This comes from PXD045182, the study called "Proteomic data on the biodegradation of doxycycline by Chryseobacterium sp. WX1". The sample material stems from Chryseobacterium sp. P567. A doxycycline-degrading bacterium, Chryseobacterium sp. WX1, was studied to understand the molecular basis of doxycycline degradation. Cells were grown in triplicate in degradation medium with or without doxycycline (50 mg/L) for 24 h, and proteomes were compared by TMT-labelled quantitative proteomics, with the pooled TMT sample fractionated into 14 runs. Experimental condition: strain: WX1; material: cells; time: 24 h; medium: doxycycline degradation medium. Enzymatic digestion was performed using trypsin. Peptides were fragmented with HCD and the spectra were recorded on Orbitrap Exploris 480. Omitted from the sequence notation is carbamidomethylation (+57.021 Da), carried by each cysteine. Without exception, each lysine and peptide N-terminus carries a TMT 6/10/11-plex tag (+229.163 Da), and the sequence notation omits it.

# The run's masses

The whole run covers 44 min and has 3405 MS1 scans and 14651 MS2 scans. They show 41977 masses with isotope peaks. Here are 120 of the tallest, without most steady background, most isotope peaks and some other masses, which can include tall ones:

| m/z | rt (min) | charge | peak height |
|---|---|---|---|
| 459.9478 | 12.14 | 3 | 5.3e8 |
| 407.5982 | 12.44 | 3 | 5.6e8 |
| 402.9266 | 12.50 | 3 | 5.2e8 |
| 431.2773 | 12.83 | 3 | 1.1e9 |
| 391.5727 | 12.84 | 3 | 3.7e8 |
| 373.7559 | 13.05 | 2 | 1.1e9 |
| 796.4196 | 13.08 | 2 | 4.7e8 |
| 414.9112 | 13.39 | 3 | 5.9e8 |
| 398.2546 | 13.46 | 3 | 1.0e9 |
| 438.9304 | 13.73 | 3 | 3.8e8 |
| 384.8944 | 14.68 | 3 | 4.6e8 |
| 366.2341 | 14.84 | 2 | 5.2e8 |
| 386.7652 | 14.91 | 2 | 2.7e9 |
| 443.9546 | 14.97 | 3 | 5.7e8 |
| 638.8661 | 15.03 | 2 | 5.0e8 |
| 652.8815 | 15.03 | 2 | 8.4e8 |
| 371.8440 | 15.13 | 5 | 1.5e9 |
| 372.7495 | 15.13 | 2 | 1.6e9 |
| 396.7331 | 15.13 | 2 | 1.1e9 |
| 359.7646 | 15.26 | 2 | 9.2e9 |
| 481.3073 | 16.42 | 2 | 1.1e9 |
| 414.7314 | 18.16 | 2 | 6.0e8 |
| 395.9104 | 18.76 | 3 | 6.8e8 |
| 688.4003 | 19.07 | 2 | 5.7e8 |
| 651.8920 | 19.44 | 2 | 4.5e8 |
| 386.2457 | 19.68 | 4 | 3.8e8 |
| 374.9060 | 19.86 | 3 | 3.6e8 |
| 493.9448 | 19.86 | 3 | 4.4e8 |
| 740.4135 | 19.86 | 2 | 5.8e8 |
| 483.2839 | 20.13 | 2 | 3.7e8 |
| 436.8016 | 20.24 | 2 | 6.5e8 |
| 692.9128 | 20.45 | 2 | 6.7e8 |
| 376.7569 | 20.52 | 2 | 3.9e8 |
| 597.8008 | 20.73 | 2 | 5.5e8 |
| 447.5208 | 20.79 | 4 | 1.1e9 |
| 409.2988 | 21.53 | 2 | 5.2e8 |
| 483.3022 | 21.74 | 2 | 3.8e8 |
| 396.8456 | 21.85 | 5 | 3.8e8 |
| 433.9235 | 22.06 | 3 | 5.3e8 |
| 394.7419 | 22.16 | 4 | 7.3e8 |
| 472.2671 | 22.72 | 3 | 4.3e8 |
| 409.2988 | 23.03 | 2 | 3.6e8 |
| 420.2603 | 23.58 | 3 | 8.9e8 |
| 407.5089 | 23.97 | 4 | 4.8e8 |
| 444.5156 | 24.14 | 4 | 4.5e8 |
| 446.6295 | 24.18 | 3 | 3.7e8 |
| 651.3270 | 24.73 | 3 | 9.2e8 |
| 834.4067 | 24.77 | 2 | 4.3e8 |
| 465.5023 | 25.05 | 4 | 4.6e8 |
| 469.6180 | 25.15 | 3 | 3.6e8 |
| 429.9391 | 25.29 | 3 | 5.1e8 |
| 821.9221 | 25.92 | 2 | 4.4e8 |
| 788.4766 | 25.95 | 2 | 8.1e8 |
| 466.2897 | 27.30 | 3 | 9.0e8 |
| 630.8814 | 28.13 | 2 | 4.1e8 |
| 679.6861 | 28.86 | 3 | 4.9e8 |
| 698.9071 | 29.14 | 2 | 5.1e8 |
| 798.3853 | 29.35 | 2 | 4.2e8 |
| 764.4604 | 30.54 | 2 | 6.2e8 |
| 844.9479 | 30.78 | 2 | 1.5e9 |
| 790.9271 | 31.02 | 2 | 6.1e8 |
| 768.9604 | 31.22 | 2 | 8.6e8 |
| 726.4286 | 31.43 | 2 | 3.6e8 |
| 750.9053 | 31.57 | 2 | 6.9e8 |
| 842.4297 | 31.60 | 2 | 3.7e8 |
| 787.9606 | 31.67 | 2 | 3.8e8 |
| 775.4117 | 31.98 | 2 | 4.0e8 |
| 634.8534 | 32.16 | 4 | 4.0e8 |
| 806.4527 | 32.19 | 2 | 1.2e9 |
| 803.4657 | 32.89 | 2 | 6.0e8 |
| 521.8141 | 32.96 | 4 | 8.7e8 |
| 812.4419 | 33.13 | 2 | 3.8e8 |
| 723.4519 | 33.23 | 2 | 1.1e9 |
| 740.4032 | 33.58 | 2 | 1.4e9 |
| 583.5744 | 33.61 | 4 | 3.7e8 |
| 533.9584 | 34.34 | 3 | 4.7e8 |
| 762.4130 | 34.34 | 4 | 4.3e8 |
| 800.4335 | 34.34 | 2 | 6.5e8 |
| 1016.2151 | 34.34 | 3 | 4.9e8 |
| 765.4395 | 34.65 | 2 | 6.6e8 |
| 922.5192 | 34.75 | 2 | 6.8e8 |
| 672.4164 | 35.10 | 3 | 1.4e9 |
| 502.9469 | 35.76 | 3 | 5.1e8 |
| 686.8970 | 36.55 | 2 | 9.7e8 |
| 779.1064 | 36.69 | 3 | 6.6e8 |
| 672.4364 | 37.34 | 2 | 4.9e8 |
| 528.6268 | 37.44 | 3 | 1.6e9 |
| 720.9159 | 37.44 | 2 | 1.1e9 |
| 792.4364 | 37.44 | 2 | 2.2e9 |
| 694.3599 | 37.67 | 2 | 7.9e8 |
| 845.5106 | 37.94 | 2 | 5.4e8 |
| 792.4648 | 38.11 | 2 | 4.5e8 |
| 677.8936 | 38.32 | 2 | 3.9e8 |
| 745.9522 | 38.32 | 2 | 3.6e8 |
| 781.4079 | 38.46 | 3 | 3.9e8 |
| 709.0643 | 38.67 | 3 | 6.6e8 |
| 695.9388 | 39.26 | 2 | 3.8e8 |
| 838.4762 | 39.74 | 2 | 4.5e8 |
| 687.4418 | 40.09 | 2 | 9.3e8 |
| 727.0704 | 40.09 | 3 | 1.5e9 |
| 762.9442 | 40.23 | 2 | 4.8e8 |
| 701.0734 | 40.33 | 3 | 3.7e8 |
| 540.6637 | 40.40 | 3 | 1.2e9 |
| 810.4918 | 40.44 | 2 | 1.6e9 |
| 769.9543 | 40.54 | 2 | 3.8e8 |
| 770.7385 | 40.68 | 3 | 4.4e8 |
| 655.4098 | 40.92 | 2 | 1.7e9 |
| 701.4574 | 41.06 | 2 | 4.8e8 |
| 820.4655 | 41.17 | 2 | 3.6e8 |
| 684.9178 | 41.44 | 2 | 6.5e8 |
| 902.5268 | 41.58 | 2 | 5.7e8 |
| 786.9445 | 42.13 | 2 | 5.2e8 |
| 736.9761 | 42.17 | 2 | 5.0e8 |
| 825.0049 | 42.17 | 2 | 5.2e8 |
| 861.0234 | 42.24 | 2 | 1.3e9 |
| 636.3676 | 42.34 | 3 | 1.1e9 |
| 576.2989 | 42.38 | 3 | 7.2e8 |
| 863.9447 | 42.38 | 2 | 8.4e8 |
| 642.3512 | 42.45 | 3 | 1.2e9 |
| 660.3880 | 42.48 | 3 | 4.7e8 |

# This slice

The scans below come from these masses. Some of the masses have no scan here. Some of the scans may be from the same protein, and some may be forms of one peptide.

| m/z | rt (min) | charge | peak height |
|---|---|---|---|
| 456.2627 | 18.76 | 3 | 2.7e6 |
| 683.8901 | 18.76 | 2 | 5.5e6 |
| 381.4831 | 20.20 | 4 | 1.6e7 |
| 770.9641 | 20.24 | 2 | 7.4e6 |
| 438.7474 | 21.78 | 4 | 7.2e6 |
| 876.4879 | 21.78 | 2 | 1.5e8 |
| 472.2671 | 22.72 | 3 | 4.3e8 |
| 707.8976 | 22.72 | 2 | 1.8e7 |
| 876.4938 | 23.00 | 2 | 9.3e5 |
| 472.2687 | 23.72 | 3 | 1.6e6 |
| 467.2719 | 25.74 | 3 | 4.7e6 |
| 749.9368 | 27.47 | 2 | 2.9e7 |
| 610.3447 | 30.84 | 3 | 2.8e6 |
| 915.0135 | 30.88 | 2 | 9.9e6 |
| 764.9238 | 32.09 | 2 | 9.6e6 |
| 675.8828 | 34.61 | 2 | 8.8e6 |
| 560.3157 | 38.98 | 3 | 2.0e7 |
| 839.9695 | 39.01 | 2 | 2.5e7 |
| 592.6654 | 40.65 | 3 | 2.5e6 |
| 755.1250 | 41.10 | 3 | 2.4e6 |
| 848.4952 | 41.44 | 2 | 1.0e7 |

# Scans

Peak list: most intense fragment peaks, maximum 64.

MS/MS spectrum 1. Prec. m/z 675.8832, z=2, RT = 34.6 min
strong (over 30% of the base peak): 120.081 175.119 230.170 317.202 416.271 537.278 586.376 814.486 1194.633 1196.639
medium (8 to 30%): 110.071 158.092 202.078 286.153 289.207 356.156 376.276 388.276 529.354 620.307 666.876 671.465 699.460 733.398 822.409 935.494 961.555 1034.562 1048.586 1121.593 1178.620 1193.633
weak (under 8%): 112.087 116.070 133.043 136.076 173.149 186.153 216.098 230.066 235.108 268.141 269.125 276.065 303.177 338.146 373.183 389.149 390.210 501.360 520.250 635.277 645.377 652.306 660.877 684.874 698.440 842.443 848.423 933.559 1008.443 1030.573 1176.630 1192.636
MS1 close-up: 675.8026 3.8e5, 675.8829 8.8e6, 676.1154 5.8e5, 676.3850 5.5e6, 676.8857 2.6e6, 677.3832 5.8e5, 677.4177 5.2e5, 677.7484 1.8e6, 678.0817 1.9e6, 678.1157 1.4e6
Peak assignments: imm R-NH3 at 112.087; imm F at 120.081; y1-NH3 at 158.092; y1 at 175.119; internal-SQ at 216.098; whole tag at 230.170; internal-FS at 235.108; y2-NH3 at 286.153; a1 at 289.207; y2 at 303.177; b1 at 317.202; y3-NH3 at 373.183; a2 at 388.276; y3 at 390.210; b2 at 416.271; a3 at 501.360; y4-NH3 at 520.250; b3 at 529.354; y4 at 537.278; b4 at 586.376; y5-NH3 at 635.277; y5 at 652.306; parent-H2O++ at 666.876; a5 at 671.465; b5 at 699.460; b6 at 814.486; y7 at 822.409; a7 at 933.559; y8 at 935.494; b7 at 961.555; b8-H2O at 1030.573; y9 at 1034.562; b8 at 1048.586
Possible identities:
#1 SVLGIDFSQR (0.99)
Protein: M1 family peptidase (EU348_18070, A0A411DRJ7, Chryseobacterium indologenes)

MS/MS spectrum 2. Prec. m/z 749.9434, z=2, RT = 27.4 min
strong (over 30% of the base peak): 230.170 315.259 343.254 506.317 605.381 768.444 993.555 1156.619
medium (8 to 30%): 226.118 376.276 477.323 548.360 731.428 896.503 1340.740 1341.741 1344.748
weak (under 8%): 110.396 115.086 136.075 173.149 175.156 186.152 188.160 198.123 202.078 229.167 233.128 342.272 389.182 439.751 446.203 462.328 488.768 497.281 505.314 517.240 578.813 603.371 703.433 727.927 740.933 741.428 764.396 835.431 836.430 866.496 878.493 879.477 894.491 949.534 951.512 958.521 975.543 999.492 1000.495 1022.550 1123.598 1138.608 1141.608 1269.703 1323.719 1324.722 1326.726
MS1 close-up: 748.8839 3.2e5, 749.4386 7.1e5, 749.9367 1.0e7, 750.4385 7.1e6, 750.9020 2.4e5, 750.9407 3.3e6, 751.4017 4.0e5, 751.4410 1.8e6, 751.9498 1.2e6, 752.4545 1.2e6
Peak assignments: imm Y at 136.075; internal-PQ-CO at 198.123; internal-PQ at 226.118; whole tag at 230.170; a1 at 315.259; b1 at 343.254; y1 at 376.276; internal-YPQ at 389.182; y6-H2O++ at 439.751; internal-PQYG at 446.203; y2 at 477.323; y7-NH3++ at 488.768; y7++ at 497.281; b2 at 506.317; internal-PQYGA at 517.240; y3 at 548.360; y8++ at 578.813; b3 at 603.371; y4 at 605.381; a4 at 703.433; b4 at 731.428; parent-H2O++ at 740.933; parent-NH3++ at 741.428; y5 at 768.444; a5 at 866.496; y6-H2O at 878.493; y6-NH3 at 879.477; b5 at 894.491; y6 at 896.503; b6 at 951.512; y7-H2O at 975.543; y7 at 993.555; b7 at 1022.550; b8 at 1123.598; y8-H2O at 1138.608; y8 at 1156.619
Possible identities:
#1 IYPQYGATK (0.90)
Protein: Redoxin (AOB46_14665, A0A0N0IVK5, Chryseobacterium indologenes)

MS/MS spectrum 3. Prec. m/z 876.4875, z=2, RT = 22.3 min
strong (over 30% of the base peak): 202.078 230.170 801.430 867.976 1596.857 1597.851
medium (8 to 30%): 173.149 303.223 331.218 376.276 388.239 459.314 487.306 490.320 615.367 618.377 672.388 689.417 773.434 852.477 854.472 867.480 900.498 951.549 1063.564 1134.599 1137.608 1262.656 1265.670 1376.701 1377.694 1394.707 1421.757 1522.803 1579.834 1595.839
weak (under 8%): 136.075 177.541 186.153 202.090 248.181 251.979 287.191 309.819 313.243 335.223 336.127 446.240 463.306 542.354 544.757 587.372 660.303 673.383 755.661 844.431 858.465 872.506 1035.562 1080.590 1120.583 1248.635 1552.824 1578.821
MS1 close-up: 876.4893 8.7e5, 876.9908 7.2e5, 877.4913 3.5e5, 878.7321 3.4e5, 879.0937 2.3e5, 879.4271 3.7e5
Peak assignments: imm Y at 136.075; whole tag at 230.170; a1 at 303.223; b1 at 331.218; y1 at 376.276; b2 at 388.239; a3 at 459.314; b3 at 487.306; y2 at 490.320; a4 at 587.372; b4 at 615.367; y3 at 618.377; b5 at 672.388; y4 at 689.417; a6 at 773.434; b6 at 801.430; y5 at 852.477; parent-H2O++ at 867.480; parent-NH3++ at 867.976; a7 at 872.506; b7 at 900.498; y6 at 951.549; a8 at 1035.562; b8 at 1063.564; y7 at 1080.590; y8-NH3 at 1120.583; b9 at 1134.599; y8 at 1137.608; y9-NH3 at 1248.635; b10 at 1262.656; y9 at 1265.670; b11 at 1376.701; b11 13C at 1377.694; y11 at 1421.757
Possible identities:
#1 TGVQGEVYAQNK (0.99)
Protein: Transporter (EU348_12580, A0A411DNV3, Chryseobacterium indologenes)

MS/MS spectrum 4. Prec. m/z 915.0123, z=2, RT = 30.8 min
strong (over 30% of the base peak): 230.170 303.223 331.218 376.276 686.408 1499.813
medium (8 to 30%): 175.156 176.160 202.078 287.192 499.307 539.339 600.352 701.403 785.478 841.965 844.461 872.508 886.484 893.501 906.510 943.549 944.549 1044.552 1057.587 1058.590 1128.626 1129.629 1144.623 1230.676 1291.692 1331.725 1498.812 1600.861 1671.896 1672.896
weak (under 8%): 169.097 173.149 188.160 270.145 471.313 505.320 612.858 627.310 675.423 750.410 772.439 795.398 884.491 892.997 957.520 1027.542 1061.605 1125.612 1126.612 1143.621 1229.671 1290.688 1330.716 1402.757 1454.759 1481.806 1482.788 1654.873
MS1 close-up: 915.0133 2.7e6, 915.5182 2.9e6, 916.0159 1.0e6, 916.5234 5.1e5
Peak assignments: internal-PA at 169.097; whole tag at 230.170; internal-PAT at 270.145; a1 at 303.223; b1 at 331.218; y1 at 376.276; a3 at 471.313; b3 at 499.307; y2 at 539.339; b4 at 600.352; y3 at 686.408; b5 at 701.403; b6 at 772.439; y4 at 785.478; y5 at 872.508; b7 at 886.484; y6 at 943.549; y6 13C at 944.549; b8 at 957.520; b9 at 1044.552; y7 at 1057.587; b10-H2O at 1125.612; b10-H2O 13C at 1126.612; y8 at 1128.626; y8 13C at 1129.629; b10 at 1143.621; b10 13C at 1144.623; y9 at 1229.671; y9 13C at 1230.676; b11 at 1290.688; y10 at 1330.716; y12 at 1498.812
Possible identities:
#1 TPATTANASVFYK (0.99)
Protein: TonB-dependent siderophore receptor (QX233_11430, A0AAJ1R350, Chryseobacterium gambrini)

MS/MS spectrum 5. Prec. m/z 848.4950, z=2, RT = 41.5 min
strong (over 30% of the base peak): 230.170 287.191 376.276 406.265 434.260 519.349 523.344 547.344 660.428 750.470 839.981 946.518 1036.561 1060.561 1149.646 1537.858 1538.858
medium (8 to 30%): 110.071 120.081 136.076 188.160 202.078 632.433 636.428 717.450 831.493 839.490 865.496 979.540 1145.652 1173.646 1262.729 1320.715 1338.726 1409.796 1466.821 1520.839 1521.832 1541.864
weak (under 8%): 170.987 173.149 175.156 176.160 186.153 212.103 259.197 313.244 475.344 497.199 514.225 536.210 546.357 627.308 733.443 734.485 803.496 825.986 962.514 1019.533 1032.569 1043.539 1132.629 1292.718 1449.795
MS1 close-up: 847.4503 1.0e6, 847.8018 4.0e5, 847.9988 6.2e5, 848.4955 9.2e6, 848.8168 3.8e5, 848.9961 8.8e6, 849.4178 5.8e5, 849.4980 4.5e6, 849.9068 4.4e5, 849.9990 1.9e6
Peak assignments: imm F at 120.081; whole tag at 230.170; a1 at 259.197; b1 at 287.191; y1 at 376.276; a2 at 406.265; b2 at 434.260; a3 at 519.349; y2 at 523.344; b3 at 547.344; a4 at 632.433; y3 at 636.428; b4 at 660.428; b5 at 717.450; y4-NH3 at 733.443; y4 at 750.470; a6 at 803.496; b6 at 831.493; parent-H2O++ at 839.490; parent-NH3++ at 839.981; y5 at 865.496; b7 at 946.518; y6-NH3 at 962.514; y6 at 979.540; y7-NH3 at 1019.533; a8 at 1032.569; y7 at 1036.561; b8-NH3 at 1043.539; b8 at 1060.561; y8-NH3 at 1132.629; a9 at 1145.652; y8 at 1149.646; b9 at 1173.646; y9 at 1262.729; a10 at 1292.718; b10 at 1320.715; y10 at 1409.796
Possible identities:
#1 GFILGNDNIFK (0.99)
Protein: TonB-dependent siderophore receptor (QX233_11430, A0AAJ1R350, Chryseobacterium gambrini)

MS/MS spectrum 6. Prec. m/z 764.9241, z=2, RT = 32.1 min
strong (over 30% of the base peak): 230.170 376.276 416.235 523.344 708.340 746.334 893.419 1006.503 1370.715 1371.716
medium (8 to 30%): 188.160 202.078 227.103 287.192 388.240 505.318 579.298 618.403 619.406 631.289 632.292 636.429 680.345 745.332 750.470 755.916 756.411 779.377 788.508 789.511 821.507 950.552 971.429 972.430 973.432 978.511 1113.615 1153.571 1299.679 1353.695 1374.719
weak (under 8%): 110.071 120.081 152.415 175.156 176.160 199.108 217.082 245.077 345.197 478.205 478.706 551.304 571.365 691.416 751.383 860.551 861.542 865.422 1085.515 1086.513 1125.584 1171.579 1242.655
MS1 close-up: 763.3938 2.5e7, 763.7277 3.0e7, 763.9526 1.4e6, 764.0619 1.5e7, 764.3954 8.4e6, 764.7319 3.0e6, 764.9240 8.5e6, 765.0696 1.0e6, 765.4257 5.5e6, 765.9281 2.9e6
Peak assignments: imm F at 120.081; whole tag at 230.170; b1 at 287.192; y1 at 376.276; a2 at 388.240; b2 at 416.235; y2 at 523.344; a3 at 551.304; b3 at 579.298; y3-NH3 at 619.406; y3 at 636.429; a4 at 680.345; b4 at 708.340; y4 at 750.470; a5 at 751.383; parent-H2O++ at 755.916; parent-NH3++ at 756.411; b5 at 779.377; y5 at 821.507; a6 at 865.422; b6 at 893.419; y6 at 950.552; a7 at 978.511; b7 at 1006.503; y7 at 1113.615; a8 at 1125.584; b8 at 1153.571; y8 at 1242.655
Possible identities:
#1 GEYEANLFK (0.99)
Protein: DNA topoisomerase (EG352_08540, A0AAD1DUX1, Chryseobacterium indologenes)
Probable co-eluting peptide: DGNDNPEITDEAGLIEK [z=3] - y2 at 505.318; y3 at 618.403; b4 at 631.289; b5 at 745.332; y5 at 788.508; b7 at 971.429

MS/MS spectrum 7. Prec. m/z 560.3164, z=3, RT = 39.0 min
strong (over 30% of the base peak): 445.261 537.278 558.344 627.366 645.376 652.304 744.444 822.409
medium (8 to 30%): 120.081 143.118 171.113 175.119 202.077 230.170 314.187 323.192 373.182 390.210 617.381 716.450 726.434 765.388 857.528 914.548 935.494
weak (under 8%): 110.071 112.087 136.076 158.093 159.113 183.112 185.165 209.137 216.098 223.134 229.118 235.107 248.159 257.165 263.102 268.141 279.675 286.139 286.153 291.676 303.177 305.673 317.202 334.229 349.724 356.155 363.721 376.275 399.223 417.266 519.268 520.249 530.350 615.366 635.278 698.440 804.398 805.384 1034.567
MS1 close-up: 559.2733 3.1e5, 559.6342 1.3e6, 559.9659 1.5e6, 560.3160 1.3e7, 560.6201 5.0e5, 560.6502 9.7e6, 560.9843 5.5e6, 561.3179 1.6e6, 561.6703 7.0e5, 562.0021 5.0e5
Compared with scan 1, the neutral mass is about 328.18 Da heavier. The peaks in common include scan 1's y1, y2, y3, y4, y5, y7, y8 and y9. Moved by the same mass: scan 1's b2 to 744.444 (b5 here), b3 to 857.528 (b6 here), b4 to 914.548 (b7 here).
Peak assignments: imm R-NH3 at 112.087; imm F at 120.081; internal-LG-CO at 143.118; y1-NH3 at 158.093; internal-LG at 171.113; y1 at 175.119; internal-SQ at 216.098; internal-ID at 229.118; whole tag at 230.170; internal-FS at 235.107; internal-DF at 263.102; internal-GID at 286.139; y2-NH3 at 286.153; y2 at 303.177; b1 at 317.202; y3-NH3 at 373.182; y3 at 390.210; internal-LGID at 399.223; a2 at 417.266; b2 at 445.261; y4-H2O at 519.268; y4-NH3 at 520.249; a3 at 530.350; y4 at 537.278; b3 at 558.344; a4 at 617.381; b4-H2O at 627.366; y5-NH3 at 635.278; b4 at 645.376; y5 at 652.304; a5 at 716.450; b5-H2O at 726.434; b5 at 744.444; y6 at 765.388; y7-H2O at 804.398; y7-NH3 at 805.384; y7 at 822.409; b6 at 857.528; b7 at 914.548; y8 at 935.494; y9 at 1034.567
Possible identities:
#1 SQLSVLGIDFSQR (0.99)
Protein: M1 family peptidase (EU348_18070, A0A411DRJ7, Chryseobacterium indologenes)

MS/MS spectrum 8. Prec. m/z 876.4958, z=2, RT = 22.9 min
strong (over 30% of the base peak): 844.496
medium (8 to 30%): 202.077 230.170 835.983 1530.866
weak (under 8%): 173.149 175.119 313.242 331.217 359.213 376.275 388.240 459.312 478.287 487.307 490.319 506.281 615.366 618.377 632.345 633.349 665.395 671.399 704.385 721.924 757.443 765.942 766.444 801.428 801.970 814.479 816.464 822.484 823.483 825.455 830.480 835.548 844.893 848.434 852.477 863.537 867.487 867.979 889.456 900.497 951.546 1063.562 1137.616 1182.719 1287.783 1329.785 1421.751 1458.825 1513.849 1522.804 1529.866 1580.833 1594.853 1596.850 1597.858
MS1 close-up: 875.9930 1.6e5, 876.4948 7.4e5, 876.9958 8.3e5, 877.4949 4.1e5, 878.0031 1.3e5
The same precursor as scan 3. The peaks in common include that scan's b8, y1, y2, y3, y5, y6, y8 and y11.
Peak assignments: whole tag at 230.170; b1 at 331.217; y1 at 376.275; b2 at 388.240; a3 at 459.312; b3 at 487.307; y2 at 490.319; b4 at 615.366; y3 at 618.377; y4-H2O at 671.399; b6 at 801.428; y5 at 852.477; parent-H2O++ at 867.487; parent-NH3++ at 867.979; b7 at 900.497; y6 at 951.546; b8 at 1063.562; y8 at 1137.616; y11 at 1421.751
Possible identities:
#1 TGVQGEVYAQNK (0.90)
Protein: Transporter (EU348_12580, A0A411DNV3, Chryseobacterium indologenes)

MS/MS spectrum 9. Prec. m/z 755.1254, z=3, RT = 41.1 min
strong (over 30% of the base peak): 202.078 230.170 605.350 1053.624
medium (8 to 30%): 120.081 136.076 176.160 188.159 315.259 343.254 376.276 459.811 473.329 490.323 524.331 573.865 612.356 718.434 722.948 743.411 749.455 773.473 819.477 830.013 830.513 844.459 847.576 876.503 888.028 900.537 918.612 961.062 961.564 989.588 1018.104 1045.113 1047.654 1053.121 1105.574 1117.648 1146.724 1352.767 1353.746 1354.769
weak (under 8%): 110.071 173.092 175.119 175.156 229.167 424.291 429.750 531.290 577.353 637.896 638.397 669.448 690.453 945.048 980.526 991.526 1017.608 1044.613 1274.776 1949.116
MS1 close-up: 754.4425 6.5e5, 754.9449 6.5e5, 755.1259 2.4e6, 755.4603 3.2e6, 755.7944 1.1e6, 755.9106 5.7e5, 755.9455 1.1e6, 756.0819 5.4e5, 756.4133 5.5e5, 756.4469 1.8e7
Peak assignments: imm F at 120.081; whole tag at 230.170; a1 at 315.259; b1 at 343.254; y1 at 376.276; y3++ at 424.291; y4++ at 459.811; b2 at 490.323; y5++ at 524.331; y6++ at 573.865; a3 at 577.353; b3 at 605.350; y7++ at 637.896; y7++ 13C at 638.397; b4 at 718.434; y9++ at 722.948; parent-NH3+++ at 749.455; y10++ at 773.473; b5 at 819.477; y11++ at 830.013; y11++ 13C at 830.513; y3 at 847.576; b6 at 876.503; y4 at 918.612; y13++ at 961.062; y13++ 13C at 961.564; b7 at 989.588; y5 at 1047.654; b8 at 1117.648; y6 at 1146.724; y7 at 1274.776
Possible identities:
#1 LFDLTGLQVEANKK (0.99)
Protein: DNA topoisomerase (EG352_08540, A0AAD1DUX1, Chryseobacterium indologenes)

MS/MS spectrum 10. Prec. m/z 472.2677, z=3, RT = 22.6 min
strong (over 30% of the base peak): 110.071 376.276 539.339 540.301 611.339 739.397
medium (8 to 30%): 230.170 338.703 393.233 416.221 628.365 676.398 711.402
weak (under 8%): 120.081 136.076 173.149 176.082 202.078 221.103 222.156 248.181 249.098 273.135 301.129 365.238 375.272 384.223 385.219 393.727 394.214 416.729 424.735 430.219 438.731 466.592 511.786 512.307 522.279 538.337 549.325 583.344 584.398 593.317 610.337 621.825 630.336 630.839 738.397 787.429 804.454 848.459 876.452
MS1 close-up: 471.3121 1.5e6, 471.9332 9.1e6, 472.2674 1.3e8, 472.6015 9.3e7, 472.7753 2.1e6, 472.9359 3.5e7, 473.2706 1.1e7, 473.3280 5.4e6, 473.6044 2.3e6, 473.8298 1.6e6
Peak assignments: imm H at 110.071; imm F at 120.081; imm Y at 136.076; whole tag at 230.170; internal-HY-CO at 273.135; internal-HY at 301.129; y3++ at 338.703; a1 at 365.238; y1 at 376.276; b1 at 393.233; b5-NH3++ at 430.219; b5++ at 438.731; parent-NH3+++ at 466.592; y6++ at 511.786; a2 at 512.307; y2 at 539.339; b2 at 540.301; a3 at 583.344; b3 at 611.339; y3 at 676.398; a4 at 711.402; b4 at 739.397; y4-NH3 at 787.429; y4 at 804.454; a5 at 848.459; b5 at 876.452
Possible identities:
#1 YFAQHYK (0.99)
Protein: Transporter (EU348_12580, A0A411DNV3, Chryseobacterium indologenes)

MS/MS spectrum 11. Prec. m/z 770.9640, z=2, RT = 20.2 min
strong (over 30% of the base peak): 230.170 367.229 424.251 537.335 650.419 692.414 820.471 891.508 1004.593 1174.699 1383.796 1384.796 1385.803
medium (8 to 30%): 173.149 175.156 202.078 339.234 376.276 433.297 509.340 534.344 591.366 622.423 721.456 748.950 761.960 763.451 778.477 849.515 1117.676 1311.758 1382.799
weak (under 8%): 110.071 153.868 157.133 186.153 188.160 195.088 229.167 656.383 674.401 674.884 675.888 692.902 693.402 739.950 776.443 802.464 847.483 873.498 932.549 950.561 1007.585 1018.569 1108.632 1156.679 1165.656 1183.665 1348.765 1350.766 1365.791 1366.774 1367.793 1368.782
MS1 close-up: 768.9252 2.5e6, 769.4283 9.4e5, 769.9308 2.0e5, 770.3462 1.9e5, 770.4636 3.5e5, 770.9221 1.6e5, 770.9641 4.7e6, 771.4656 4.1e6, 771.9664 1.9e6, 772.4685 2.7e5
Peak assignments: imm H at 110.071; whole tag at 230.170; a1 at 339.234; b1 at 367.229; y1 at 376.276; b2 at 424.251; y2 at 433.297; a3 at 509.340; y3 at 534.344; b3 at 537.335; y4 at 591.366; a4 at 622.423; b4 at 650.419; y5-H2O at 674.401; y5 at 692.414; b5 at 721.456; parent-H2O++ at 761.960; y6 at 763.451; b6 at 778.477; y7-H2O at 802.464; y7 at 820.471; b7 at 849.515; y8-H2O at 873.498; y8 at 891.508; b8-H2O at 932.549; b8 at 950.561; y9 at 1004.593; b9 at 1007.585; b10 at 1108.632; y10 at 1117.676; y11-H2O at 1156.679; b11 at 1165.656; y11 at 1174.699
Possible identities:
#1 HGLIAGATGTGK (0.99)
Protein: DUF853 family protein (EG352_14145, A0AAD0YUZ5, Chryseobacterium indologenes)

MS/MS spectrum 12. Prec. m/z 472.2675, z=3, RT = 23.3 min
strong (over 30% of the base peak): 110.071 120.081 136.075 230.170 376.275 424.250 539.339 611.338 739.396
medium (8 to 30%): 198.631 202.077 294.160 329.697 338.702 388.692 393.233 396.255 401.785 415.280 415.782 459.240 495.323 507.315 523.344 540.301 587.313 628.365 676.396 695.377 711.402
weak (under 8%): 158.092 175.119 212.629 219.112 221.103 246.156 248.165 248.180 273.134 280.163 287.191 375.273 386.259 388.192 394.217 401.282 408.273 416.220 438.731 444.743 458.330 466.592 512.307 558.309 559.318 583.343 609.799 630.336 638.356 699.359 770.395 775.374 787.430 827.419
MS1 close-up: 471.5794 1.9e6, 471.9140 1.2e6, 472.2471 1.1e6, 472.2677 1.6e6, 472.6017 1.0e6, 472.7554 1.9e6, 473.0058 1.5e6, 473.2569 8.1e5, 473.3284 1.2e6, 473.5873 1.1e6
Same precursor as scan 10. Recurring here: that scan's b2, b3, b4, b5++, y1, y2, y3 and y3++.
Peak assignments: imm H at 110.071; imm F at 120.081; imm Y at 136.075; internal-FA at 219.112; whole tag at 230.170; y3++ at 338.702; y1 at 376.275; b1 at 393.233; y4-NH3++ at 394.217; b5++ at 438.731; parent-NH3+++ at 466.592; a2 at 512.307; y2 at 539.339; b2 at 540.301; a3 at 583.343; b3 at 611.338; y3 at 676.396; a4 at 711.402; b4 at 739.396; y4-NH3 at 787.430
Possible identities:
#1 YFAQHYK (0.98)
Protein: Transporter (EU348_12580, A0A411DNV3, Chryseobacterium indologenes)

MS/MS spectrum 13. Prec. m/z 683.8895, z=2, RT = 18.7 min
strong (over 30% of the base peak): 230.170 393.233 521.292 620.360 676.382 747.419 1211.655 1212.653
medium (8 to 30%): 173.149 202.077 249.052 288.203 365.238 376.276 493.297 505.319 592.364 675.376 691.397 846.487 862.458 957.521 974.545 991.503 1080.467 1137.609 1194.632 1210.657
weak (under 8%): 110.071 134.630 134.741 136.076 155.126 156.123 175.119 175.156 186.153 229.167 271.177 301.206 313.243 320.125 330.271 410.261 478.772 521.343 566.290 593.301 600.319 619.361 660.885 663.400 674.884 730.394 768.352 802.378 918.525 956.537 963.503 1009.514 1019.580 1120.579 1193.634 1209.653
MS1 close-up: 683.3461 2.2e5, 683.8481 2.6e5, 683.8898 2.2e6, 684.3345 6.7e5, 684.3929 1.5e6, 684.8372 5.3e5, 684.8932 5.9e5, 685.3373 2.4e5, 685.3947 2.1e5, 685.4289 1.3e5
Peak assignments: imm Y at 136.076; whole tag at 230.170; a1 at 365.238; y1 at 376.276; b1 at 393.233; y7-H2O++ at 478.772; a2 at 493.297; y2 at 505.319; b2 at 521.292; a3 at 592.364; y3 at 619.361; b3 at 620.360; a4 at 663.400; parent-H2O++ at 674.884; parent-NH3++ at 675.376; y4 at 676.382; b4 at 691.397; y5-NH3 at 730.394; y5 at 747.419; y6 at 846.487; b6 at 862.458; y7-H2O at 956.537; y7-NH3 at 957.521; a7 at 963.503; y7 at 974.545; b7 at 991.503
Possible identities:
#1 YQVAGNEK (0.99)
Protein: Transporter (EU348_12580, A0A411DNV3, Chryseobacterium indologenes)

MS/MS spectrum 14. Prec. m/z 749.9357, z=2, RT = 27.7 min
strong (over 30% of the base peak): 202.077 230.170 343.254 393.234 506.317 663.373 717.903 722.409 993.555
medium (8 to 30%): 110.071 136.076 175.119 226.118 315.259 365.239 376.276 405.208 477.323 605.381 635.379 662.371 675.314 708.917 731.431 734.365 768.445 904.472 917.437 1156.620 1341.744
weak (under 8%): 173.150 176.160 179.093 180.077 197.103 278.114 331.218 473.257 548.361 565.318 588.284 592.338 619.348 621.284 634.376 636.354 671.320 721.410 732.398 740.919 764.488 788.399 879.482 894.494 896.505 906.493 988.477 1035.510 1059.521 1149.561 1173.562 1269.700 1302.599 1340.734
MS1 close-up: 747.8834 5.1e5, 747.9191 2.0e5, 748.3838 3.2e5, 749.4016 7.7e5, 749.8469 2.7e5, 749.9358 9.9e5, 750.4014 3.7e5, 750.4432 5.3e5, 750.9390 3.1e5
Same precursor as scan 2 and at about the same time. Recurring here: that scan's y1, y2, y3, y4, y5, y6, y7 and y8.
Peak assignments: imm Y at 136.076; whole tag at 230.170; a1 at 315.259; b1 at 343.254; y1 at 376.276; y2 at 477.323; b2 at 506.317; y3 at 548.361; y4 at 605.381; b4 at 731.431; y5 at 768.445; y6-NH3 at 879.482; b5 at 894.494; y6 at 896.505; y7 at 993.555; y8 at 1156.620
Possible identities:
#1 IYPQYGATK (0.99)
Protein: Redoxin (AOB46_14665, A0A0N0IVK5, Chryseobacterium indologenes)

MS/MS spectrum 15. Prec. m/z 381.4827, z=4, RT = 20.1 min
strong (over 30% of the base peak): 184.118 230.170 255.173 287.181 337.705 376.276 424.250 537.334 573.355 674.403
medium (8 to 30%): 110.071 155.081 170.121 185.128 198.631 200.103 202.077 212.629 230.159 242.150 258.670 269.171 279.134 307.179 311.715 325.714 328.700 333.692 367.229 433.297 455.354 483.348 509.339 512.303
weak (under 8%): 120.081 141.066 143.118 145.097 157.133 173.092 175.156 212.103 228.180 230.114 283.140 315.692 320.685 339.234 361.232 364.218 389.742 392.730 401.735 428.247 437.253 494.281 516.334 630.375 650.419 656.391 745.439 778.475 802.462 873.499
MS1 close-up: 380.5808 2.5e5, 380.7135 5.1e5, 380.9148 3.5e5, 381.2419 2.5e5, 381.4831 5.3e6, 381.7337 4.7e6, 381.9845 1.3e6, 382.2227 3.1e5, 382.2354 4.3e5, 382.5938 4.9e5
Compared with scan 11, the neutral mass is about 18.01 Da lighter. Recurring here: that scan's b1, b2, b3, b4, b6, y1 and y2. Moved by the same mass: that scan's y3 to 516.334, y4 to 573.355, y5 to 674.403, y6 to 745.439, y7 to 802.462.
Peak assignments: imm H at 110.071; internal-GT[Dehydrated] at 141.066; internal-AT-CO at 145.097; internal-AT-H2O at 155.081; internal-IA-CO at 157.133; internal-AT at 173.092; b1++ at 184.118; internal-IA at 185.128; internal-AGA at 200.103; internal-GAT-H2O at 212.103; b2++ at 212.629; internal-GAT at 230.114; whole tag at 230.170; internal-IAG at 242.150; y3++ at 258.670; b3++ at 269.171; y4++ at 287.181; b4++ at 325.714; y5-H2O++ at 328.700; y5++ at 337.705; a1 at 339.234; b5++ at 361.232; y6-H2O++ at 364.218; b1 at 367.229; y1 at 376.276; b6++ at 389.742; y7-H2O++ at 392.730; y7++ at 401.735; b2 at 424.250; y8-H2O++ at 428.247; y2 at 433.297; y8++ at 437.253; a3 at 509.339; y3 at 516.334; b3 at 537.334; y4 at 573.355; b4 at 650.419; y5-H2O at 656.391; y5 at 674.403; y6 at 745.439; b6 at 778.475; y7 at 802.462; y8 at 873.499
Possible identities:
#1 HGLIAGATGT[Dehydrated]GK (0.90)
Protein: DUF853 family protein (EG352_14145, A0AAD0YUZ5, Chryseobacterium indologenes)

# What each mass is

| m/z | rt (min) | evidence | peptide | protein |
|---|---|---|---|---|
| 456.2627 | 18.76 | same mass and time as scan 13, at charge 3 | YQVAGNEK | Transporter (A0A411DNV3) |
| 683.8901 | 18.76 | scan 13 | YQVAGNEK | Transporter (A0A411DNV3) |
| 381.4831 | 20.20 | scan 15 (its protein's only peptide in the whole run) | HGLIAGATGT[Dehydrated]GK | DUF853 family protein (A0AAD0YUZ5) (rests on one peptide) |
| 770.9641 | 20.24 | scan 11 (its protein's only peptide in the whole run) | HGLIAGATGTGK | DUF853 family protein (A0AAD0YUZ5) (rests on one peptide) |
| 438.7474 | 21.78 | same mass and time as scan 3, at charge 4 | TGVQGEVYAQNK | Transporter (A0A411DNV3) |
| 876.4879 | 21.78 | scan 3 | TGVQGEVYAQNK | Transporter (A0A411DNV3) |
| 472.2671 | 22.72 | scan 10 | YFAQHYK | Transporter (A0A411DNV3) |
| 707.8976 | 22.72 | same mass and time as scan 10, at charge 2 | YFAQHYK | Transporter (A0A411DNV3) |
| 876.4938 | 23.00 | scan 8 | TGVQGEVYAQNK | Transporter (A0A411DNV3) |
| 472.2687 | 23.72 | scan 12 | YFAQHYK | Transporter (A0A411DNV3) |
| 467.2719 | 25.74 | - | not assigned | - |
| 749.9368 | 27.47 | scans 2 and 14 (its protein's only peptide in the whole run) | IYPQYGATK | Redoxin (A0A0N0IVK5) (rests on one peptide) |
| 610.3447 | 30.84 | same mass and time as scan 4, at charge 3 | TPATTANASVFYK | TonB-dependent siderophore receptor (A0AAJ1R350) |
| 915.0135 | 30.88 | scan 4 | TPATTANASVFYK | TonB-dependent siderophore receptor (A0AAJ1R350) |
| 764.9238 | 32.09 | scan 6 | GEYEANLFK | DNA topoisomerase (A0AAD1DUX1) |
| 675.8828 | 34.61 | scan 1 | SVLGIDFSQR | M1 family peptidase (A0A411DRJ7) |
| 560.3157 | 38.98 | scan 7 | SQLSVLGIDFSQR | M1 family peptidase (A0A411DRJ7) |
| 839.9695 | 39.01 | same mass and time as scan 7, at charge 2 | SQLSVLGIDFSQR | M1 family peptidase (A0A411DRJ7) |
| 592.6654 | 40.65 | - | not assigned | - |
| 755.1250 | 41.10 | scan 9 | LFDLTGLQVEANKK | DNA topoisomerase (A0AAD1DUX1) |
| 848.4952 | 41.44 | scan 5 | GFILGNDNIFK | TonB-dependent siderophore receptor (A0AAJ1R350) |

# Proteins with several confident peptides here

- Scans 1 and 7: 2 peptides of M1 family peptidase (EU348_18070, A0A411DRJ7, Chryseobacterium indologenes). These scans cover residues 586-598 of its 612 residues.
- Scans 3, 8, 10, 12 and 13: 3 peptides of Transporter (EU348_12580, A0A411DNV3, Chryseobacterium indologenes). These scans cover residues 68-74, 230-237 and 244-255 of its 315 residues.
- Scans 4 and 5: 2 peptides of TonB-dependent siderophore receptor (QX233_11430, A0AAJ1R350, Chryseobacterium gambrini). These scans cover residues 109-119 and 648-660 of its 762 residues.
- Scans 6 and 9: 2 peptides of DNA topoisomerase (EG352_08540, A0AAD1DUX1, Chryseobacterium indologenes). These scans cover residues 269-282 and 569-577 of its 710 residues.